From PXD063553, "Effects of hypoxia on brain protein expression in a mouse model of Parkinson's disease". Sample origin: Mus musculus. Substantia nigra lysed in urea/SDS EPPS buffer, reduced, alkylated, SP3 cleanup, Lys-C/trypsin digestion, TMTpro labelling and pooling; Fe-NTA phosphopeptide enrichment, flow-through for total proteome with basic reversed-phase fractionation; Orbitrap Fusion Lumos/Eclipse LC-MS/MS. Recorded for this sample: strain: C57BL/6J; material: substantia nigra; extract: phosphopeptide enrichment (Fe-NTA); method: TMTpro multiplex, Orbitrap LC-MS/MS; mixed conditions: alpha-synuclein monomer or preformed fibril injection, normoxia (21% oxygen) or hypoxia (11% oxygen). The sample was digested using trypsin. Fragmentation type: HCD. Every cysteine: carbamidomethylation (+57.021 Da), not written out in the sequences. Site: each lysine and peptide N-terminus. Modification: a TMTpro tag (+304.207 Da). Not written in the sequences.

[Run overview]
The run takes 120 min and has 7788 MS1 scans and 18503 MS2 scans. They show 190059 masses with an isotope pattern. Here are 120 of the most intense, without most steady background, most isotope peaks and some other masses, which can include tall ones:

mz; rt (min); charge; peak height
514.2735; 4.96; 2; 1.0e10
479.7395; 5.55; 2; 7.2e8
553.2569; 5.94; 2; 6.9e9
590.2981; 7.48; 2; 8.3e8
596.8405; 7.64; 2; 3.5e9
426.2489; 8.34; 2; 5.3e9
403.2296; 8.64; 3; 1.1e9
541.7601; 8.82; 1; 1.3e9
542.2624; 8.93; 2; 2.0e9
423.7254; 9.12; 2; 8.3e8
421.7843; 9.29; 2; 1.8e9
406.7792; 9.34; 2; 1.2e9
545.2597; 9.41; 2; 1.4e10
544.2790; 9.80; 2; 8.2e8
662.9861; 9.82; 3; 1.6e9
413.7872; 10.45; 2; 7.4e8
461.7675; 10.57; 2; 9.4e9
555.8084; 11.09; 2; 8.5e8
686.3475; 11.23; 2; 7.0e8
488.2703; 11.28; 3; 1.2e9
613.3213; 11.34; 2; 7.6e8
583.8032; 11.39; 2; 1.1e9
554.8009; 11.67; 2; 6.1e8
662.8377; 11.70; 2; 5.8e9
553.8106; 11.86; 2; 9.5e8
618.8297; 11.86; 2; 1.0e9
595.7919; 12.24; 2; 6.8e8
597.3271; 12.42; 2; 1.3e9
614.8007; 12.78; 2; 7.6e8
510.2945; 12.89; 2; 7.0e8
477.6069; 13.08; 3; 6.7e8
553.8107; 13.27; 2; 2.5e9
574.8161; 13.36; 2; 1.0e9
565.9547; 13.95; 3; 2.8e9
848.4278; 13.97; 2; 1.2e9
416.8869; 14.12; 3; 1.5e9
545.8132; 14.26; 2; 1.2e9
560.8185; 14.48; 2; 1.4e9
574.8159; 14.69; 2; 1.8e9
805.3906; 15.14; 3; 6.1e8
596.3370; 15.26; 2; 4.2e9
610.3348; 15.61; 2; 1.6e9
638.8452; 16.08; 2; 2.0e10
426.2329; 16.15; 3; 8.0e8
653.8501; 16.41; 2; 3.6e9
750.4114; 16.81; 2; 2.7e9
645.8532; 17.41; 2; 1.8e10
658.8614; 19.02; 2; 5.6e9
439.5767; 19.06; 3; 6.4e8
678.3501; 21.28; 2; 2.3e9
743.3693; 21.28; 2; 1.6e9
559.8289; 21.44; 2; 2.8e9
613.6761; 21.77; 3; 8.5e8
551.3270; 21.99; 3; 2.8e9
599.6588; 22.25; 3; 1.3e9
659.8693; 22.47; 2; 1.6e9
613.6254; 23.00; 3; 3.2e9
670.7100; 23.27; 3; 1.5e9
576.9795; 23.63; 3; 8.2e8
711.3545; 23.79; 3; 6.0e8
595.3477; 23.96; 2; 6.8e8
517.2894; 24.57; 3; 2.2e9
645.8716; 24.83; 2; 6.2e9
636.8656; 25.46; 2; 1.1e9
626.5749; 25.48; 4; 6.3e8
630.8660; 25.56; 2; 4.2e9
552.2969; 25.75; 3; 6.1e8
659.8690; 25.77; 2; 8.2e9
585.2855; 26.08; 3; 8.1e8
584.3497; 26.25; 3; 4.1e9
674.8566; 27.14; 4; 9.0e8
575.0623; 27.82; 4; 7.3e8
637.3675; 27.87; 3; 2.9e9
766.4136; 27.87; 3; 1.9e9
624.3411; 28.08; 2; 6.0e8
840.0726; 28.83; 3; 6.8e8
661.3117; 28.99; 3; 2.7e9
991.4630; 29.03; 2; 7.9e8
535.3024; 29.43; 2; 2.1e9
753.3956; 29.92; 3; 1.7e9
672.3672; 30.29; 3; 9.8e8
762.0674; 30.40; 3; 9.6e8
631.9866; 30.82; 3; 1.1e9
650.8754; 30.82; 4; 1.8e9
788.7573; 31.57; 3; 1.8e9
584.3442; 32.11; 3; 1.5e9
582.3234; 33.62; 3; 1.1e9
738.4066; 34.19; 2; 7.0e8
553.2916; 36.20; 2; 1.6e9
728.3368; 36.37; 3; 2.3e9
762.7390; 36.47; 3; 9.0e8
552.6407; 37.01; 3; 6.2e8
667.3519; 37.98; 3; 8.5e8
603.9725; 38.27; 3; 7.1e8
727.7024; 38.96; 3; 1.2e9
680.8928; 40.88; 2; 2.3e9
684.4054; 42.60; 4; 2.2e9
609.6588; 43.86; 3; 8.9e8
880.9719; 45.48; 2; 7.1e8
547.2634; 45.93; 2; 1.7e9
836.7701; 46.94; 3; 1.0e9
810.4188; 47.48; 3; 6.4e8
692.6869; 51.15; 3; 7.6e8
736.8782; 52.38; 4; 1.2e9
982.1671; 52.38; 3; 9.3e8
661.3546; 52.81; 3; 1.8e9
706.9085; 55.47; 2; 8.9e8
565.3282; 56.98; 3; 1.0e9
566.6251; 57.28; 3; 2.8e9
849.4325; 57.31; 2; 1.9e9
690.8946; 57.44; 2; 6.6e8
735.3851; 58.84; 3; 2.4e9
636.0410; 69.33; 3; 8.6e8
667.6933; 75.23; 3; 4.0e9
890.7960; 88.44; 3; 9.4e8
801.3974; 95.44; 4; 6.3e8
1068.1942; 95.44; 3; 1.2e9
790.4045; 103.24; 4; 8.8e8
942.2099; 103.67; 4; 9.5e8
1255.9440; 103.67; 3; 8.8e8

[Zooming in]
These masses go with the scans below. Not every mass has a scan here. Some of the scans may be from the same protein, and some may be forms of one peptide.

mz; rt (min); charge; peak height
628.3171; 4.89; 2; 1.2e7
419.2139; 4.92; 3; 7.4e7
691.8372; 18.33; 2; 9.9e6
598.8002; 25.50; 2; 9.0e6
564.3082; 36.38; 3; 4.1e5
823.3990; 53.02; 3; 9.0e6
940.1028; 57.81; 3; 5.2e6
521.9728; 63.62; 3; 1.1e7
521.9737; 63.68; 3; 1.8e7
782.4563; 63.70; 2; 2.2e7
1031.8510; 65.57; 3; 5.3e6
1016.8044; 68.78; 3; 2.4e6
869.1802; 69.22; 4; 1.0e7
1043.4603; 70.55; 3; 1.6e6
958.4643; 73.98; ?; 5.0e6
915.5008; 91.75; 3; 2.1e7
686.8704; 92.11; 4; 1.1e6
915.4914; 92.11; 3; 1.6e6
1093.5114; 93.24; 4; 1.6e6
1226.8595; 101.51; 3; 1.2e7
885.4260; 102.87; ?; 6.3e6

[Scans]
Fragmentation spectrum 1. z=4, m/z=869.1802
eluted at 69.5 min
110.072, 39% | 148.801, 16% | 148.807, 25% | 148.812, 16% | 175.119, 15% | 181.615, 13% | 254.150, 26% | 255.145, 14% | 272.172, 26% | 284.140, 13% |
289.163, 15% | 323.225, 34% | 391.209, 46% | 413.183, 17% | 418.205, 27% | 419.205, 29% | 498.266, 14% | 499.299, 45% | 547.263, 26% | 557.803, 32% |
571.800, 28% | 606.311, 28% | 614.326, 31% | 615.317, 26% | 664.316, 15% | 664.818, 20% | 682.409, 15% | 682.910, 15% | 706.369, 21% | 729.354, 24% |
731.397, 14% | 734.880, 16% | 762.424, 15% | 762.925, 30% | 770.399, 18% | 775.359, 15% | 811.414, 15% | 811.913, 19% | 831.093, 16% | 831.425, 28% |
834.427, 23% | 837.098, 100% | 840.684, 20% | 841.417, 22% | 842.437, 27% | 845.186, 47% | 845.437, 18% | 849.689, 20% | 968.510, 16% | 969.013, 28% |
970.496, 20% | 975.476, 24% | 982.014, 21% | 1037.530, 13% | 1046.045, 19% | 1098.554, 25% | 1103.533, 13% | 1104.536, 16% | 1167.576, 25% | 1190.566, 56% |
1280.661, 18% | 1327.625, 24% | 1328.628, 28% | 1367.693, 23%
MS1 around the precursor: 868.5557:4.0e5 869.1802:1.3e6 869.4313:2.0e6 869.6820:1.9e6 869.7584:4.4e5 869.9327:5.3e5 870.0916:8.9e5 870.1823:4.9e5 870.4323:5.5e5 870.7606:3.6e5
Candidate: S(+79.97)IDKTEVCPWEIHSQSLLEDENR (confidence 80%) or SIDKT(+79.97)EVCPWEIHSQSLLEDENR (confidence 20%)
These differ only in where the modification sits.
Source protein: Metabotropic glycine receptor (Gpr158, Q8C419)
Fragment annotation (best match): 1190.566 y10; 110.072 H immonium; 1328.628 y11 M+1; 969.013 b11-H3PO4++ M+1; 418.205 y3; 975.476 y8; 1327.625 y11; 664.818 y11++ M+1; 811.913 b8++ M+1; 413.183 internal PWE; 968.510 b11-H3PO4++; 1104.536 y9 M+1; 175.119 y1; 289.163 y2; 811.414 b8++; 762.424 b8-H3PO4++; 664.316 y11++; 682.910 b7-H3PO4++ M+1; 682.409 b7-H3PO4++; 775.359 y6; 731.397 b7++; 1103.533 y9

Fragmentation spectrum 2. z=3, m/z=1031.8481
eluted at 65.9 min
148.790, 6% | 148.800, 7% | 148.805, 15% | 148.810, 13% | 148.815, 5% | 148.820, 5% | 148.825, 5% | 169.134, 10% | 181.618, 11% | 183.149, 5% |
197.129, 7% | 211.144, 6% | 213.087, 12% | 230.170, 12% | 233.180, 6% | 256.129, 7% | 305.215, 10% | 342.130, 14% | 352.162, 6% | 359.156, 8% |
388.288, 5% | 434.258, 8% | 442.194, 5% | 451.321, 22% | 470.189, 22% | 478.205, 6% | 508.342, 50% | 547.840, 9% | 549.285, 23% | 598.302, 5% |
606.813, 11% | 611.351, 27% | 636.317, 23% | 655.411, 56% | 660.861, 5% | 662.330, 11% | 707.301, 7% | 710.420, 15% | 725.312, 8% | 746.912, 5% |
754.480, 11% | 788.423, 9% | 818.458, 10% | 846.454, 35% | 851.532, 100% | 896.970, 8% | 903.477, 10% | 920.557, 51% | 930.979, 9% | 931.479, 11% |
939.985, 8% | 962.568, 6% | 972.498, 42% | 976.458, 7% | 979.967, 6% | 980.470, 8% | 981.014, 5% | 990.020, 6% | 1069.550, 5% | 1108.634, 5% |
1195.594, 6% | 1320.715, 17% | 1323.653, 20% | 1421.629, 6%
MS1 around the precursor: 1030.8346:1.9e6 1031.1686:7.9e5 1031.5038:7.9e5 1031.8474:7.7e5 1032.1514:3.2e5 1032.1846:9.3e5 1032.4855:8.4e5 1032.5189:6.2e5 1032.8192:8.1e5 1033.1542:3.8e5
Candidate: LKEDS(+79.97)EAES(+79.97)TESVPLVCK (confidence 40%) or LKEDS(+79.97)EAESTES(+79.97)VPLVCK (confidence 30%) or LKEDS(+79.97)EAEST(+79.97)ESVPLVCK (confidence 15%)
These differ only in where the modification sits.
Source protein: Metabotropic glycine receptor (Gpr158, Q8C419)
Fragment annotation (best match): 920.557 y5; 611.351 y2; 451.321 y1; 710.420 y3; 305.215 intact tag; 547.840 b4++; 746.912 b8-H3PO4++

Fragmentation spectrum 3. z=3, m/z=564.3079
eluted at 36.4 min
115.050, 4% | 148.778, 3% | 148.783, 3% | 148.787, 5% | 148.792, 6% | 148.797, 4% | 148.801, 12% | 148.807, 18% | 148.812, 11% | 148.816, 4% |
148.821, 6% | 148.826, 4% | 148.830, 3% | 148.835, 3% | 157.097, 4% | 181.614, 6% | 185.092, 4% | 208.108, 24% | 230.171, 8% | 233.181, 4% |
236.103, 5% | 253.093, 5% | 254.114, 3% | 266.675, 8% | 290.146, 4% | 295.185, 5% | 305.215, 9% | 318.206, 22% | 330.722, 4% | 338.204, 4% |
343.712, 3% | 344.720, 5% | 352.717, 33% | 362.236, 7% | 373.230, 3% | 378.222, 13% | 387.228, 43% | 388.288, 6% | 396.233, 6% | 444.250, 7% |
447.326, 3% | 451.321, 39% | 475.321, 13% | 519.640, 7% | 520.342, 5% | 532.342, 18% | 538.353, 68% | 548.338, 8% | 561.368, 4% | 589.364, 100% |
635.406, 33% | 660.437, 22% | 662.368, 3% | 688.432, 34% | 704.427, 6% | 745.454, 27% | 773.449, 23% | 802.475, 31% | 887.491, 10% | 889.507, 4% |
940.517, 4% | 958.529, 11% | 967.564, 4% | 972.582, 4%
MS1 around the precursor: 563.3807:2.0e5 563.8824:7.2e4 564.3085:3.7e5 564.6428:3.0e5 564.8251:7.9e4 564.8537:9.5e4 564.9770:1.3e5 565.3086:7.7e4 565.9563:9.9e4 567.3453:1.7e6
Candidate: GLGGVGGSS(+79.97)PSK (confidence 99%)
Source protein: KICSTOR complex protein SZT2 (Szt2, A2A9C3)
Fragment annotation: 589.364 b4; 538.353 y2; 451.321 y1; 688.432 b5; 352.717 y4-H3PO4++; 635.406 y3; 802.475 b7; 745.454 b6; 318.206 y3++; 660.437 a5; 532.342 b3; 475.321 b2; 958.529 b9-H3PO4; 305.215 intact tag; 362.236 b1; 396.233 y5-H3PO4++; 704.427 y4-H3PO4; 520.342 y2-H2O; 185.092 internal PS; 115.050 internal GG; 157.097 internal GV; 561.368 a4; 889.507 b8; 447.326 a2

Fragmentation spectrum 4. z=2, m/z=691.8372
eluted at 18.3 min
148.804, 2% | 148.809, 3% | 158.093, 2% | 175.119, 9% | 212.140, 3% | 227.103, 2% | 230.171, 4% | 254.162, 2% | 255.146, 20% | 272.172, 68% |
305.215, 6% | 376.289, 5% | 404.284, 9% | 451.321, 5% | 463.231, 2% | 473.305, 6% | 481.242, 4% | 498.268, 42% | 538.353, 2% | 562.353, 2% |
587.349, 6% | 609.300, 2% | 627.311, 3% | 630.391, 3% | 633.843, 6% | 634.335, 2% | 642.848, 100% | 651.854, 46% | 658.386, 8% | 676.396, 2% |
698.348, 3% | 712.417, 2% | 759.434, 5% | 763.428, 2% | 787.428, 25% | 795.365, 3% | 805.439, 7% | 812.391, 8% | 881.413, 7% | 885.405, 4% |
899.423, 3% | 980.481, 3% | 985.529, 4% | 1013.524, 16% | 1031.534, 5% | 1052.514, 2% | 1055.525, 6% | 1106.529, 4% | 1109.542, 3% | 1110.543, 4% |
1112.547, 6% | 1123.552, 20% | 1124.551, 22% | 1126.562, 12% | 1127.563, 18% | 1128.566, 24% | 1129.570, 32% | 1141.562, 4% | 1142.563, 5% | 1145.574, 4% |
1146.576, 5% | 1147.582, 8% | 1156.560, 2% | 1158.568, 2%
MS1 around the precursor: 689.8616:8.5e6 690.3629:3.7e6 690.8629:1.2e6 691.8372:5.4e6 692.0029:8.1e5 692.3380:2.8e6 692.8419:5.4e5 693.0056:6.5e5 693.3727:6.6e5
Candidate: VS(+79.97)NAEPEPR (confidence 99%)
Source protein: Septin-8 (Septin8, Q8CHH9)
Fragment annotation: 642.848 precursor-H3PO4++; 272.172 y2; 498.268 y4; 787.428 b5-H3PO4; 255.146 y2-NH3; 1013.524 b7-H3PO4; 175.119 y1; 404.284 b1; 658.386 b4-H3PO4; 812.391 y7; 881.413 y8-H3PO4; 587.349 b3-H3PO4; 473.305 b2-H3PO4; 305.215 intact tag; 376.289 a1; 481.242 y4-NH3; 885.405 b5; 698.348 y6; 627.311 y5; 795.365 y7-NH3; 254.162 y2-H2O; 158.093 y1-NH3; 227.103 internal EP; 609.300 y5-H2O

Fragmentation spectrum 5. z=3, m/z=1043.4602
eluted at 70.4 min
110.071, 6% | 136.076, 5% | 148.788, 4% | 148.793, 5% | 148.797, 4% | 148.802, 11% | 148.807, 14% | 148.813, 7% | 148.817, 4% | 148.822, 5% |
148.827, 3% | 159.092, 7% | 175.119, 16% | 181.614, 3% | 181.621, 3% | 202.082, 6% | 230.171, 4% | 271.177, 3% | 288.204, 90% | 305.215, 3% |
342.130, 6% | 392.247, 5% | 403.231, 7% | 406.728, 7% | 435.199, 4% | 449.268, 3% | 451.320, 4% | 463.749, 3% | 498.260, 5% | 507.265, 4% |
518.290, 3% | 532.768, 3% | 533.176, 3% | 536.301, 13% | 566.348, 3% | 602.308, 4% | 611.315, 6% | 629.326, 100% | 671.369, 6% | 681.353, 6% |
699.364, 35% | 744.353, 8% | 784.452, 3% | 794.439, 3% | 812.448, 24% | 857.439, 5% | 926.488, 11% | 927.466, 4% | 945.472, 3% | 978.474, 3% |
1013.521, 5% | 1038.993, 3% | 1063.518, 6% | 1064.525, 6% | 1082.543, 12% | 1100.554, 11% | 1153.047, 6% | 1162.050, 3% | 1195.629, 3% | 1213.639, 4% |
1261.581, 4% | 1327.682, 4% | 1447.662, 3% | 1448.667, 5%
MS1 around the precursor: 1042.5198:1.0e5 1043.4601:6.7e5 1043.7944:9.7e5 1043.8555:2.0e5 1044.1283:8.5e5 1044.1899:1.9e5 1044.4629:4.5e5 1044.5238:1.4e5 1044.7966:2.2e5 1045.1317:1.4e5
Candidate: SGSYLNSSINSAWS(+79.97)EHS(+79.97)LDPEDIR (confidence 50%) or SGSYLNSSINS(+79.97)AWSEHS(+79.97)LDPEDIR (confidence 35%) or SGSYLNSSINS(+79.97)AWS(+79.97)EHSLDPEDIR (confidence 10%)
These differ only in where the modification sits.
Source protein: Metabotropic glycine receptor (Gpr158, Q8C419)
Fragment annotation (best match): 629.326 y5; 288.204 y2; 699.364 b4; 812.448 b5; 175.119 y1; 536.301 b3; 1082.543 b8-H2O; 926.488 b6; 1100.554 b8; 744.353 y6; 159.092 W immonium; 403.231 y3; 671.369 a4; 1064.525 y9-H3PO4 M+1; 1063.518 y9-H3PO4; 681.353 b4-H2O; 110.071 H immonium; 342.130 internal DPE; 611.315 y5-H2O; 202.082 internal NS; 136.076 Y immonium; 1013.521 b7; 857.439 y7; 392.247 b1; 1213.639 b9; 1327.682 b10; 449.268 b2; 518.290 b3-H2O; 305.215 intact tag; 784.452 a5; 533.176 internal HS(+79.97)LD; 1195.629 b9-H2O; 271.177 y2-NH3; 794.439 b5-H2O

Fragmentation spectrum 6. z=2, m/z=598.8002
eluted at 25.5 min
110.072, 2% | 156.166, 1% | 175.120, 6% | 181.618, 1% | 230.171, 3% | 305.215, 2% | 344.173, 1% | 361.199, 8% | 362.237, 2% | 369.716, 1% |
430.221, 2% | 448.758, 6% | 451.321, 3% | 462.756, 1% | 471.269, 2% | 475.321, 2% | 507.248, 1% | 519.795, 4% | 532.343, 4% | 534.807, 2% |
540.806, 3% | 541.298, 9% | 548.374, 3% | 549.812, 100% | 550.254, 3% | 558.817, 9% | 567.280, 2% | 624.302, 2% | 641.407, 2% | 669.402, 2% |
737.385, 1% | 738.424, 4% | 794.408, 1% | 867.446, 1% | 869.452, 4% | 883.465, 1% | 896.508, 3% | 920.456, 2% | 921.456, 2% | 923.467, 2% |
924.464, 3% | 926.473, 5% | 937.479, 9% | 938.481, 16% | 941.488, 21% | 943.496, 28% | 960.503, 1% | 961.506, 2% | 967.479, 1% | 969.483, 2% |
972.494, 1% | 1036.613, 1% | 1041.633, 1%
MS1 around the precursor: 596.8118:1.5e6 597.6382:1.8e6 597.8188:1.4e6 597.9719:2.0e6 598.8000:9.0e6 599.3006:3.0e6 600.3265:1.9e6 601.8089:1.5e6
Candidate: GLGHS(+79.97)WR (confidence 99%)
Source protein: Metabotropic glycine receptor (Gpr158, Q8C419)
Fragment annotation: 549.812 precursor-H3PO4++; 361.199 y2; 175.120 y1; 738.424 b5-H3PO4; 532.343 b3; 475.321 b2; 430.221 y3-H3PO4; 110.072 H immonium; 362.237 b1; 567.280 y4-H3PO4; 624.302 y5-H3PO4; 669.402 b4; 305.215 intact tag; 641.407 a4; 462.756 b6-H3PO4++; 737.385 y6-H3PO4; 369.716 b5-H3PO4++; 344.173 y2-NH3

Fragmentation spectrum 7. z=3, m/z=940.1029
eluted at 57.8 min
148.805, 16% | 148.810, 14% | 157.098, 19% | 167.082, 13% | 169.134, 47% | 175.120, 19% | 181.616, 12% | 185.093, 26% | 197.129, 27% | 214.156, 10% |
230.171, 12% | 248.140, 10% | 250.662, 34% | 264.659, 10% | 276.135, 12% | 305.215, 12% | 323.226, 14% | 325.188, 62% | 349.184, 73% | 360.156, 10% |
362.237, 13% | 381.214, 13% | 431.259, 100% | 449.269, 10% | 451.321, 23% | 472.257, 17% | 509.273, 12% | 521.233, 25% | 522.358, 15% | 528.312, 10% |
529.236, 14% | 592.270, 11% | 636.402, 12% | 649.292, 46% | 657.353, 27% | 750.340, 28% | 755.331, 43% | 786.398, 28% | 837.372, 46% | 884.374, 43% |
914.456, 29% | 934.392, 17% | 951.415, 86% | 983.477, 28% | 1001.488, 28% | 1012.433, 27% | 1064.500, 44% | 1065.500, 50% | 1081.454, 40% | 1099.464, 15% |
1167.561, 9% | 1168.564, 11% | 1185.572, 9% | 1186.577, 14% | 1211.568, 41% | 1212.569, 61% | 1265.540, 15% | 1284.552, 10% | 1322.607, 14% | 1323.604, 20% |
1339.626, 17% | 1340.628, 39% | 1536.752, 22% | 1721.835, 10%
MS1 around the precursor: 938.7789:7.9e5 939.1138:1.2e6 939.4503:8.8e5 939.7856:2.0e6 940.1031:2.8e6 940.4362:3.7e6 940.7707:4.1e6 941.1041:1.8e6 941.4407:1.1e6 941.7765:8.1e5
Candidate: GS(+79.97)PEEQSPSPVQFINSTGAGDSSR (confidence 99%)
Source protein: Centrosomal protein of 41 kDa (Cep41, Q99NF3)
Fragment annotation: 431.259 b2-H3PO4; 951.415 y10; 349.184 y3; 325.188 internal PVQ; 1065.500 y11 M+1; 169.134 internal PV-CO; 837.372 y9; 649.292 y7; 1064.500 y11; 884.374 b5; 755.331 b4; 1211.568 y12; 1081.454 b7-H2O; 914.456 b6-H3PO4; 1001.488 b7-H3PO4; 750.340 y8; 786.398 b5-H3PO4; 1012.433 b6; 657.353 b4-H3PO4; 197.129 internal PV; 185.093 internal SP; 521.233 y5; 1323.604 y13-NH3 M+1; 175.120 y1; 157.098 internal SP-CO; 472.257 internal PVQF; 1339.626 y13; 934.392 y10-NH3; 1265.540 b9-H2O; 1099.464 b7; 529.236 b2; 1322.607 y13-NH3; 1186.577 b9-H3PO4 M+1; 381.214 internal PSPV; 362.237 b1; 167.082 internal SP-H2O; 276.135 internal QF; 305.215 intact tag; 509.273 internal PSPVQ; 592.270 y6; 248.140 internal QF-CO; 528.312 b3-H3PO4; 1185.572 b9-H3PO4

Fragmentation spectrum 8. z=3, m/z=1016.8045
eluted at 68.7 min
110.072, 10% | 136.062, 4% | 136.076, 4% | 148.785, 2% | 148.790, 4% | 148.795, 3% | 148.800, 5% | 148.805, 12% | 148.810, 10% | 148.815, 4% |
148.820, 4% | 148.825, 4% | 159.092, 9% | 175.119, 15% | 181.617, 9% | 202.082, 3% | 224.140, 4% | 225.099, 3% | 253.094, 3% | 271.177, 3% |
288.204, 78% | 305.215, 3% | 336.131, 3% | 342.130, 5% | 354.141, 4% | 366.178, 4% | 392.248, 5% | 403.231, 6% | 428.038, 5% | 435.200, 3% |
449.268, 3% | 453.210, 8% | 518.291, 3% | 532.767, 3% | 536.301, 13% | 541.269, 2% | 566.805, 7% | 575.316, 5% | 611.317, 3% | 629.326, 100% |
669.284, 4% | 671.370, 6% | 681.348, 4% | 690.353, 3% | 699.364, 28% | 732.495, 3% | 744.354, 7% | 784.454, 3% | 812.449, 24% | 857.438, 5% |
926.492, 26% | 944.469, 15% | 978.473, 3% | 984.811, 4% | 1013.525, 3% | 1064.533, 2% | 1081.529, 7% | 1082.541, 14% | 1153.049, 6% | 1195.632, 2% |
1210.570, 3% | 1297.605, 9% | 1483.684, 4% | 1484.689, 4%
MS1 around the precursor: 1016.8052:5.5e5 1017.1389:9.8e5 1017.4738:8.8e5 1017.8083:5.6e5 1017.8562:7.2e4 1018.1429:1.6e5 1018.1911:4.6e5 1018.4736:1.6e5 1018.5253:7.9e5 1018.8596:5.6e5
Candidate: SGSYLNSS(+79.97)INSAWSEHSLDPEDIR (confidence 70%) or SGSYLNSSINS(+79.97)AWSEHSLDPEDIR (confidence 25%)
These differ only in where the modification sits.
Source protein: Metabotropic glycine receptor (Gpr158, Q8C419)
Fragment annotation (best match): 629.326 y5; 288.204 y2; 699.364 b4; 926.492 b6; 812.449 b5; 175.119 y1; 944.469 y8; 1082.541 b8-H3PO4; 536.301 b3; 110.072 H immonium; 159.092 W immonium; 1297.605 y11; 453.210 internal HSLD; 744.354 y6; 1081.529 y9; 671.370 a4; 403.231 y3; 342.130 internal DPE; 857.438 y7; 392.248 b1; 681.348 b4-H2O; 136.076 Y immonium; 354.141 internal SEH; 1484.689 y12 M+1; 1483.684 y12; 1210.570 y10; 449.268 b2; 784.454 a5; 518.291 b3-H2O; 271.177 y2-NH3; 1013.525 b7; 305.215 intact tag; 202.082 internal NS; 225.099 internal HS; 336.131 internal SEH-H2O; 611.317 y5-H2O; 1195.632 b9-H3PO4; 541.269 y9++

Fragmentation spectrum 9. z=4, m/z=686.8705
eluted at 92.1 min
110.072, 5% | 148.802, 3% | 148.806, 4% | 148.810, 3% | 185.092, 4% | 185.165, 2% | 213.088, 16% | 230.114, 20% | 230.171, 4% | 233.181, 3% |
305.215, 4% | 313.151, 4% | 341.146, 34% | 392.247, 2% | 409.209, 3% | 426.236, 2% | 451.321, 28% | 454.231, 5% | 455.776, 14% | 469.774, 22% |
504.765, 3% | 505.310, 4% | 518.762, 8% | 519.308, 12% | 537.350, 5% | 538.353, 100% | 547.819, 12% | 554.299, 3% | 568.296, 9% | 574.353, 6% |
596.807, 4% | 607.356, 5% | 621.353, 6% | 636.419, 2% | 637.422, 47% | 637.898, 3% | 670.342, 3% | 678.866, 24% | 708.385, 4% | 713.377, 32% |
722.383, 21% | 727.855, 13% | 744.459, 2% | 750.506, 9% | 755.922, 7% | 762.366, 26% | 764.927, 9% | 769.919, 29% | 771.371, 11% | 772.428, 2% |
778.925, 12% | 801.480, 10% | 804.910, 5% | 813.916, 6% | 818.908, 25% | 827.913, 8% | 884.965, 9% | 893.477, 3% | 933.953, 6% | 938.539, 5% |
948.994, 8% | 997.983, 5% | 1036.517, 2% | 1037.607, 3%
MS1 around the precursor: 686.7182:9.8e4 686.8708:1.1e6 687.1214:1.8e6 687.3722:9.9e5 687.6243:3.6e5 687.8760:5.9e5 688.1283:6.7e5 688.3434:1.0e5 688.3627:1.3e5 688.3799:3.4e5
Candidate: SLS(+79.97)LGGHVGFDSLPDQLVSK (confidence 95%)
Source protein: Septin-8 (Septin8, Q8CHH9)
Fragment annotation: 538.353 y2; 637.422 y3; 341.146 internal PDQ; 451.321 y1; 762.366 b12-H2O++; 818.908 b13-H2O++; 678.866 b11-H3PO4++; 469.774 b7-H3PO4++; 722.383 b12-H3PO4++; 213.088 internal PD; 727.855 b11++; 519.308 b8-H3PO4++; 778.925 b13-H3PO4++; 547.819 b9-H3PO4++; 771.371 b12++; 801.480 b6-H3PO4; 568.296 b8++; 750.506 y4; 884.965 b15-H3PO4++; 518.762 b7++; 827.913 b13++; 948.994 b16-H3PO4++; 933.953 b15++; 621.353 b10-H3PO4++; 574.353 b3-H3PO4; 110.072 H immonium; 454.231 internal LPDQ; 938.539 b7-H3PO4; 997.983 b16++; 185.092 internal PD-CO; 305.215 intact tag; 596.807 b9++; 670.342 b10++; 1037.607 b8-H3PO4; 1036.517 b7; 744.459 b5-H3PO4; 392.247 b1

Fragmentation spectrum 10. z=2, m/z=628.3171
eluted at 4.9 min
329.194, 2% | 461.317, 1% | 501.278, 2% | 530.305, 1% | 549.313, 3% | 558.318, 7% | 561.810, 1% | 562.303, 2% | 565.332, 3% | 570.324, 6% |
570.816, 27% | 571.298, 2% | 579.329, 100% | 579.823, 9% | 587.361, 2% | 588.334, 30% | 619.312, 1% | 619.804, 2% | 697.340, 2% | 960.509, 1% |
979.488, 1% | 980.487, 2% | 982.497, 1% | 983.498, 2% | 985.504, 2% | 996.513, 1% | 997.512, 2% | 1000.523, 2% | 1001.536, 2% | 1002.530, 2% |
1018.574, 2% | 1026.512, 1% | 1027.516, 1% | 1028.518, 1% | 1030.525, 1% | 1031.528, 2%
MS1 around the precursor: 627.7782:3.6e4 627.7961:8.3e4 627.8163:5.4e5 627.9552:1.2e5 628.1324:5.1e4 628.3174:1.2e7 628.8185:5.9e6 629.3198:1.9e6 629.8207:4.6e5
Candidate: RGS(+79.97)NQGPR (confidence 90%)
Source protein: Metabotropic glycine receptor (Gpr158, Q8C419)
Fragment annotation: 579.329 precursor-H3PO4++; 697.340 y7-H3PO4; 587.361 b3-H3PO4; 571.298 y5; 619.804 precursor-NH3++; 329.194 y3; 461.317 b1; 619.312 precursor-H2O++

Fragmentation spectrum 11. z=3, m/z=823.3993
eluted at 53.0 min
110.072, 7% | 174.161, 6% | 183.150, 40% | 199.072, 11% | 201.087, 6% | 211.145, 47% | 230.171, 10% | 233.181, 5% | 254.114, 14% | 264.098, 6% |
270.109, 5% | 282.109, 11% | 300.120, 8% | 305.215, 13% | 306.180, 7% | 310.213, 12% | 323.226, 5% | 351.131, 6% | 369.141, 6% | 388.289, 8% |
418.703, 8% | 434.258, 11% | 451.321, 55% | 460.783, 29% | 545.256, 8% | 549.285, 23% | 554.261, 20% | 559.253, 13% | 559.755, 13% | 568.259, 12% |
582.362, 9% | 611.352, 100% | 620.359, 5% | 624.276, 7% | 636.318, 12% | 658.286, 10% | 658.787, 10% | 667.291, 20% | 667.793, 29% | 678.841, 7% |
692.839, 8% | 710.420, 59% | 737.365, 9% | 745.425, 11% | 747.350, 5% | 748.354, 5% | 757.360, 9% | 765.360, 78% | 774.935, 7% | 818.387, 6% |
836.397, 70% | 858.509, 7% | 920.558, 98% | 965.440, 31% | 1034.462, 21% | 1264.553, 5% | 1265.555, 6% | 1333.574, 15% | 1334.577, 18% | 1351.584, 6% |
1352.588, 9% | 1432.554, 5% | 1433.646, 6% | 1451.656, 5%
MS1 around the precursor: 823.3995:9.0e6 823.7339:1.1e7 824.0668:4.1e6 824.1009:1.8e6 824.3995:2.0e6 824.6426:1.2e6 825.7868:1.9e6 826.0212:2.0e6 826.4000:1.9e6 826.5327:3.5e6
Candidate: EDSEAES(+79.97)TESVPLVCK (confidence 85%) or EDSEAEST(+79.97)ESVPLVCK (confidence 15%)
These differ only in where the modification sits.
Source protein: Metabotropic glycine receptor (Gpr158, Q8C419)
Fragment annotation (best match): 611.352 y2; 920.558 y5; 765.360 b4; 836.397 b5; 710.420 y3; 451.321 y1; 211.145 internal PL; 183.150 internal PL-CO; 965.440 b6; 460.783 y5++; 549.285 b2; 1034.462 b7-H3PO4; 305.215 intact tag; 636.318 b3; 310.213 internal VPL; 434.258 b1; 737.365 a4; 1352.588 b10-H3PO4 M+1; 306.180 y2++; 1351.584 b10-H3PO4; 818.387 b5-H2O; 1265.555 b9-H3PO4 M+1; 201.087 internal EA; 1264.553 b9-H3PO4; 747.350 b4-H2O

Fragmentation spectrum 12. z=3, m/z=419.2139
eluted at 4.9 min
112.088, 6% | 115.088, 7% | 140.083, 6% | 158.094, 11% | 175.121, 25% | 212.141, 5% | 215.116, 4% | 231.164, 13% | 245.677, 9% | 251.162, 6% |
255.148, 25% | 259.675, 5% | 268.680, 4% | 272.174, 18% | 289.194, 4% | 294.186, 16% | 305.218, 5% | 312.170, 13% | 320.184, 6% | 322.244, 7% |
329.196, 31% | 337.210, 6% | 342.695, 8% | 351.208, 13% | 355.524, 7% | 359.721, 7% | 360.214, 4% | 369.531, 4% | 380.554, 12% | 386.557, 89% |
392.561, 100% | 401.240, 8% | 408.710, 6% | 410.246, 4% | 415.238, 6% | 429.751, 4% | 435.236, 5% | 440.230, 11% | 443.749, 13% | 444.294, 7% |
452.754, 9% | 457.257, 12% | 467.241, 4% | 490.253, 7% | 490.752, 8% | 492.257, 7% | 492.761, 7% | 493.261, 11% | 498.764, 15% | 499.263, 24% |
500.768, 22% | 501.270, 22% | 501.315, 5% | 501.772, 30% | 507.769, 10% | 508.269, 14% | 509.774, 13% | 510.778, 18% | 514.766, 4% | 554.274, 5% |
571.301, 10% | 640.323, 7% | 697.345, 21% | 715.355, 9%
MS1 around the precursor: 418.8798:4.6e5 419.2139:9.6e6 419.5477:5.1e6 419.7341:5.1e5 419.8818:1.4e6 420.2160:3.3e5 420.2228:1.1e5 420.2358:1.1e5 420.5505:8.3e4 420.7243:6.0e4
Candidate: RGS(+79.97)NQGPR (confidence 99%)
Source protein: Metabotropic glycine receptor (Gpr158, Q8C419)
Fragment annotation: 386.557 precursor-H3PO4+++; 329.196 y3; 255.148 y2-NH3; 175.121 y1; 697.345 y7-H3PO4; 272.174 y2; 294.186 b3-H3PO4++; 312.170 y3-NH3; 351.208 b4-H3PO4++; 231.164 b1++; 443.749 b6-H3PO4++; 457.257 y4; 440.230 y4-NH3; 158.094 y1-NH3; 571.301 y5; 640.323 y6-H3PO4; 251.162 b2-NH3++; 112.088 R-NH3 immonium; 415.238 b5-H3PO4++; 501.315 b2-NH3; 554.274 y5-NH3; 305.218 intact tag; 259.675 b2++

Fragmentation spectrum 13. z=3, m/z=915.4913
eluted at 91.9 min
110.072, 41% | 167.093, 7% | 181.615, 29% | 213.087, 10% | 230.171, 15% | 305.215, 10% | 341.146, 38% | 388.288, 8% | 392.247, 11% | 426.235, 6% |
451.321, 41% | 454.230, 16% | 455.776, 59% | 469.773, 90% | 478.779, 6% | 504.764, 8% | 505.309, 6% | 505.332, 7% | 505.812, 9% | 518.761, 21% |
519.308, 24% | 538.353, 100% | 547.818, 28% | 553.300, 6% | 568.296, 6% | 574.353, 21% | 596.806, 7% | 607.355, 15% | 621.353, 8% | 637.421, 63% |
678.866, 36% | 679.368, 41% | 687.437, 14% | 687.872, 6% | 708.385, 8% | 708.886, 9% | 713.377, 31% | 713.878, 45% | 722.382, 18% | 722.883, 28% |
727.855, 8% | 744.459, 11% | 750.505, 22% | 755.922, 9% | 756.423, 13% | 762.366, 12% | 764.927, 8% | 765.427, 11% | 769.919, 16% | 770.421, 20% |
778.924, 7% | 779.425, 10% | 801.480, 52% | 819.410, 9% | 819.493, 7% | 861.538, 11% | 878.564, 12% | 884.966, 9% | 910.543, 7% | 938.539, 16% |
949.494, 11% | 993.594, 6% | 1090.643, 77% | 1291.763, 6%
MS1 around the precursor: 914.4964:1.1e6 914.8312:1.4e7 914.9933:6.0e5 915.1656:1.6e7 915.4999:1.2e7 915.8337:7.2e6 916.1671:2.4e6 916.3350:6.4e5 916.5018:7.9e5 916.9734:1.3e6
The same neutral mass as scan 9, at another charge and at about the same time. Recurring here: scan 9's b7++, b8++, b9++, b11++, y1, y2, y3 and y4.
Candidate: SLS(+79.97)LGGHVGFDSLPDQLVSK (confidence 98%)
Source protein: Septin-8 (Septin8, Q8CHH9)
Fragment annotation: 538.353 y2; 469.773 b7-H3PO4++; 1090.643 y7; 637.421 y3; 801.480 b6-H3PO4; 110.072 H immonium; 679.368 b11-H3PO4++ M+1; 451.321 y1; 341.146 internal PDQ; 678.866 b11-H3PO4++; 547.818 b9-H3PO4++; 722.883 b12-H3PO4++ M+1; 519.308 b8-H3PO4++; 750.505 y4; 574.353 b3-H3PO4; 518.761 b7++; 722.382 b12-H3PO4++; 454.230 internal LPDQ; 938.539 b7-H3PO4; 687.437 b4-H3PO4; 762.366 b12-H2O++; 878.564 y5; 861.538 y5-NH3; 392.247 b1; 744.459 b5-H3PO4; 779.425 b13-H3PO4++ M+1; 213.087 internal PD; 305.215 intact tag; 884.966 b15-H3PO4++; 621.353 b10-H3PO4++; 727.855 b11++; 505.332 b2; 778.924 b13-H3PO4++; 596.806 b9++; 553.300 internal PDQLV; 568.296 b8++; 993.594 y6

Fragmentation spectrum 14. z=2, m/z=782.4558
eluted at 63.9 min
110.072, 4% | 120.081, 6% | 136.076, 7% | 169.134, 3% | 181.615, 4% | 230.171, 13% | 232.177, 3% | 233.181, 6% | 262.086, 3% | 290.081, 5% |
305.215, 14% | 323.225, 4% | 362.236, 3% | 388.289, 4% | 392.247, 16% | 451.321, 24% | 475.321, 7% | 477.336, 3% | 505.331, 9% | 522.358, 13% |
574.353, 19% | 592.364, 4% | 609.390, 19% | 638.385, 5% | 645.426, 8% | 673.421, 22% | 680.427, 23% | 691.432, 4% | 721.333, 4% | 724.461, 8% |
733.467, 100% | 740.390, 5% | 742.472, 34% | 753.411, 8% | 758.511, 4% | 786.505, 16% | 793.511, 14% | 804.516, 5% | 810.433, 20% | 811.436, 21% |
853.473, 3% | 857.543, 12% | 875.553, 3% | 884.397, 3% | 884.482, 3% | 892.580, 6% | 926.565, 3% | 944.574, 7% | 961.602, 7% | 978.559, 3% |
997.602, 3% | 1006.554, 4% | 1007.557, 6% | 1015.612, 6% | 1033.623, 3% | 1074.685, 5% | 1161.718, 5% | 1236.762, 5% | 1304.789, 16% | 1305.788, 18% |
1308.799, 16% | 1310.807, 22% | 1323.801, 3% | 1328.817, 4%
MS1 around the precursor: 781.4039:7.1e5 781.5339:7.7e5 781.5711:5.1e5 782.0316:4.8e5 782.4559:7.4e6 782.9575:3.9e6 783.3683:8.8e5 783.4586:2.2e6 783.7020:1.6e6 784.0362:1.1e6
Candidate: SLS(+79.97)VIASAK (confidence 99%)
Source protein: Metabotropic glycine receptor (Gpr158, Q8C419)
Fragment annotation: 733.467 precursor-H3PO4++; 451.321 y1; 680.427 y4; 673.421 b4-H3PO4; 574.353 b3-H3PO4; 609.390 y3; 392.247 b1; 786.505 b5-H3PO4; 305.215 intact tag; 793.511 y5; 522.358 y2; 857.543 b6-H3PO4; 505.331 b2; 944.574 b7-H3PO4; 961.602 y7-H3PO4; 892.580 y6; 1015.612 b8-H3PO4; 1074.685 y8-H3PO4; 592.364 y3-NH3; 884.482 b5; 875.553 y6-NH3; 477.336 a2

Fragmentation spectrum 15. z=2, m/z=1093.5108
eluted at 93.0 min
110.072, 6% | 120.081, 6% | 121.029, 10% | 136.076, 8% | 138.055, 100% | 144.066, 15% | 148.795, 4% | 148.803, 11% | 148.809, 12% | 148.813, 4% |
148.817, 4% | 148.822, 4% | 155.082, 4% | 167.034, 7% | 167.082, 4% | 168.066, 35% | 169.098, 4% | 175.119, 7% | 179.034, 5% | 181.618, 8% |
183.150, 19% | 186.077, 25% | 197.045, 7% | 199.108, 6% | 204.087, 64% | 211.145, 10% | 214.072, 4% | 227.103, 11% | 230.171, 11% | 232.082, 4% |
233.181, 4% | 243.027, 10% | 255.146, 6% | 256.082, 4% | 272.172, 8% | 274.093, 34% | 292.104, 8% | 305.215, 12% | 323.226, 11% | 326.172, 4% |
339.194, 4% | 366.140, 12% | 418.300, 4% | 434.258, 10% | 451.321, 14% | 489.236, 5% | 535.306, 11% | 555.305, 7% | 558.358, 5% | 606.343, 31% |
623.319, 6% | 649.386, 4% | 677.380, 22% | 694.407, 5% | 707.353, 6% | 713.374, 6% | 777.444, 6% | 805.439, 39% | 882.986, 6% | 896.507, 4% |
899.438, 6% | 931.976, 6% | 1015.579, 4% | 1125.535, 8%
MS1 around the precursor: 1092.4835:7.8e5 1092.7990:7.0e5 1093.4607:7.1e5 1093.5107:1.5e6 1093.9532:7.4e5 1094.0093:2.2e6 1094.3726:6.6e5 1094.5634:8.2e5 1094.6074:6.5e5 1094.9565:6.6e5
Candidate: no reliable match

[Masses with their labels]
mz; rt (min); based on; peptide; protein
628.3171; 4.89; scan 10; RGS(+79.97)NQGPR; Gpr158
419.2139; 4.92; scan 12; RGS(+79.97)NQGPR; Gpr158
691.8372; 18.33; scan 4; VS(+79.97)NAEPEPR; Septin8
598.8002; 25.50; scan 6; GLGHS(+79.97)WR; Gpr158
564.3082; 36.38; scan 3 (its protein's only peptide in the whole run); GLGGVGGSS(+79.97)PSK; Szt2 (rests on one peptide)
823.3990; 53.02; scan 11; EDSEAES(+79.97)TESVPLVCK (site uncertain); Gpr158
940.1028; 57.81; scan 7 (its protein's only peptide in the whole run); GS(+79.97)PEEQSPSPVQFINSTGAGDSSR; Cep41 (rests on one peptide)
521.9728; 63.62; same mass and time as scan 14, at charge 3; SLS(+79.97)VIASAK; Gpr158
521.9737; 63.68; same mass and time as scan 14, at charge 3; SLS(+79.97)VIASAK; Gpr158
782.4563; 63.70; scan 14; SLS(+79.97)VIASAK; Gpr158
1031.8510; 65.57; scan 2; LKEDS(+79.97)EAES(+79.97)TESVPLVCK (site uncertain); Gpr158
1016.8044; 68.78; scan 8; SGSYLNSS(+79.97)INSAWSEHSLDPEDIR (site uncertain); Gpr158
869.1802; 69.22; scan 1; S(+79.97)IDKTEVCPWEIHSQSLLEDENR (site uncertain); Gpr158
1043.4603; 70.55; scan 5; SGSYLNSSINSAWS(+79.97)EHS(+79.97)LDPEDIR (site uncertain); Gpr158
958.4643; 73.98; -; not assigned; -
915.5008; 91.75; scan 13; SLS(+79.97)LGGHVGFDSLPDQLVSK; Septin8
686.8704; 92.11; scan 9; SLS(+79.97)LGGHVGFDSLPDQLVSK; Septin8
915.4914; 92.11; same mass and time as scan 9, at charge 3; SLS(+79.97)LGGHVGFDSLPDQLVSK; Septin8
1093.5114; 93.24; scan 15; not assigned; -
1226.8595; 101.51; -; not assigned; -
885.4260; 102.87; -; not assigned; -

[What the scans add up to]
- Scans 1, 2, 5, 6, 8, 10, 11, 12 and 14: 7 peptides of Metabotropic glycine receptor (Gpr158, Q8C419). These scans cover residues 237-251, 692-715, 861-878, 902-910 and 1059-1081 of its 1200 residues.
- Scans 4, 9 and 13: 2 peptides of Septin-8 (Septin8, Q8CHH9). These scans cover residues 9-37 of its 429 residues.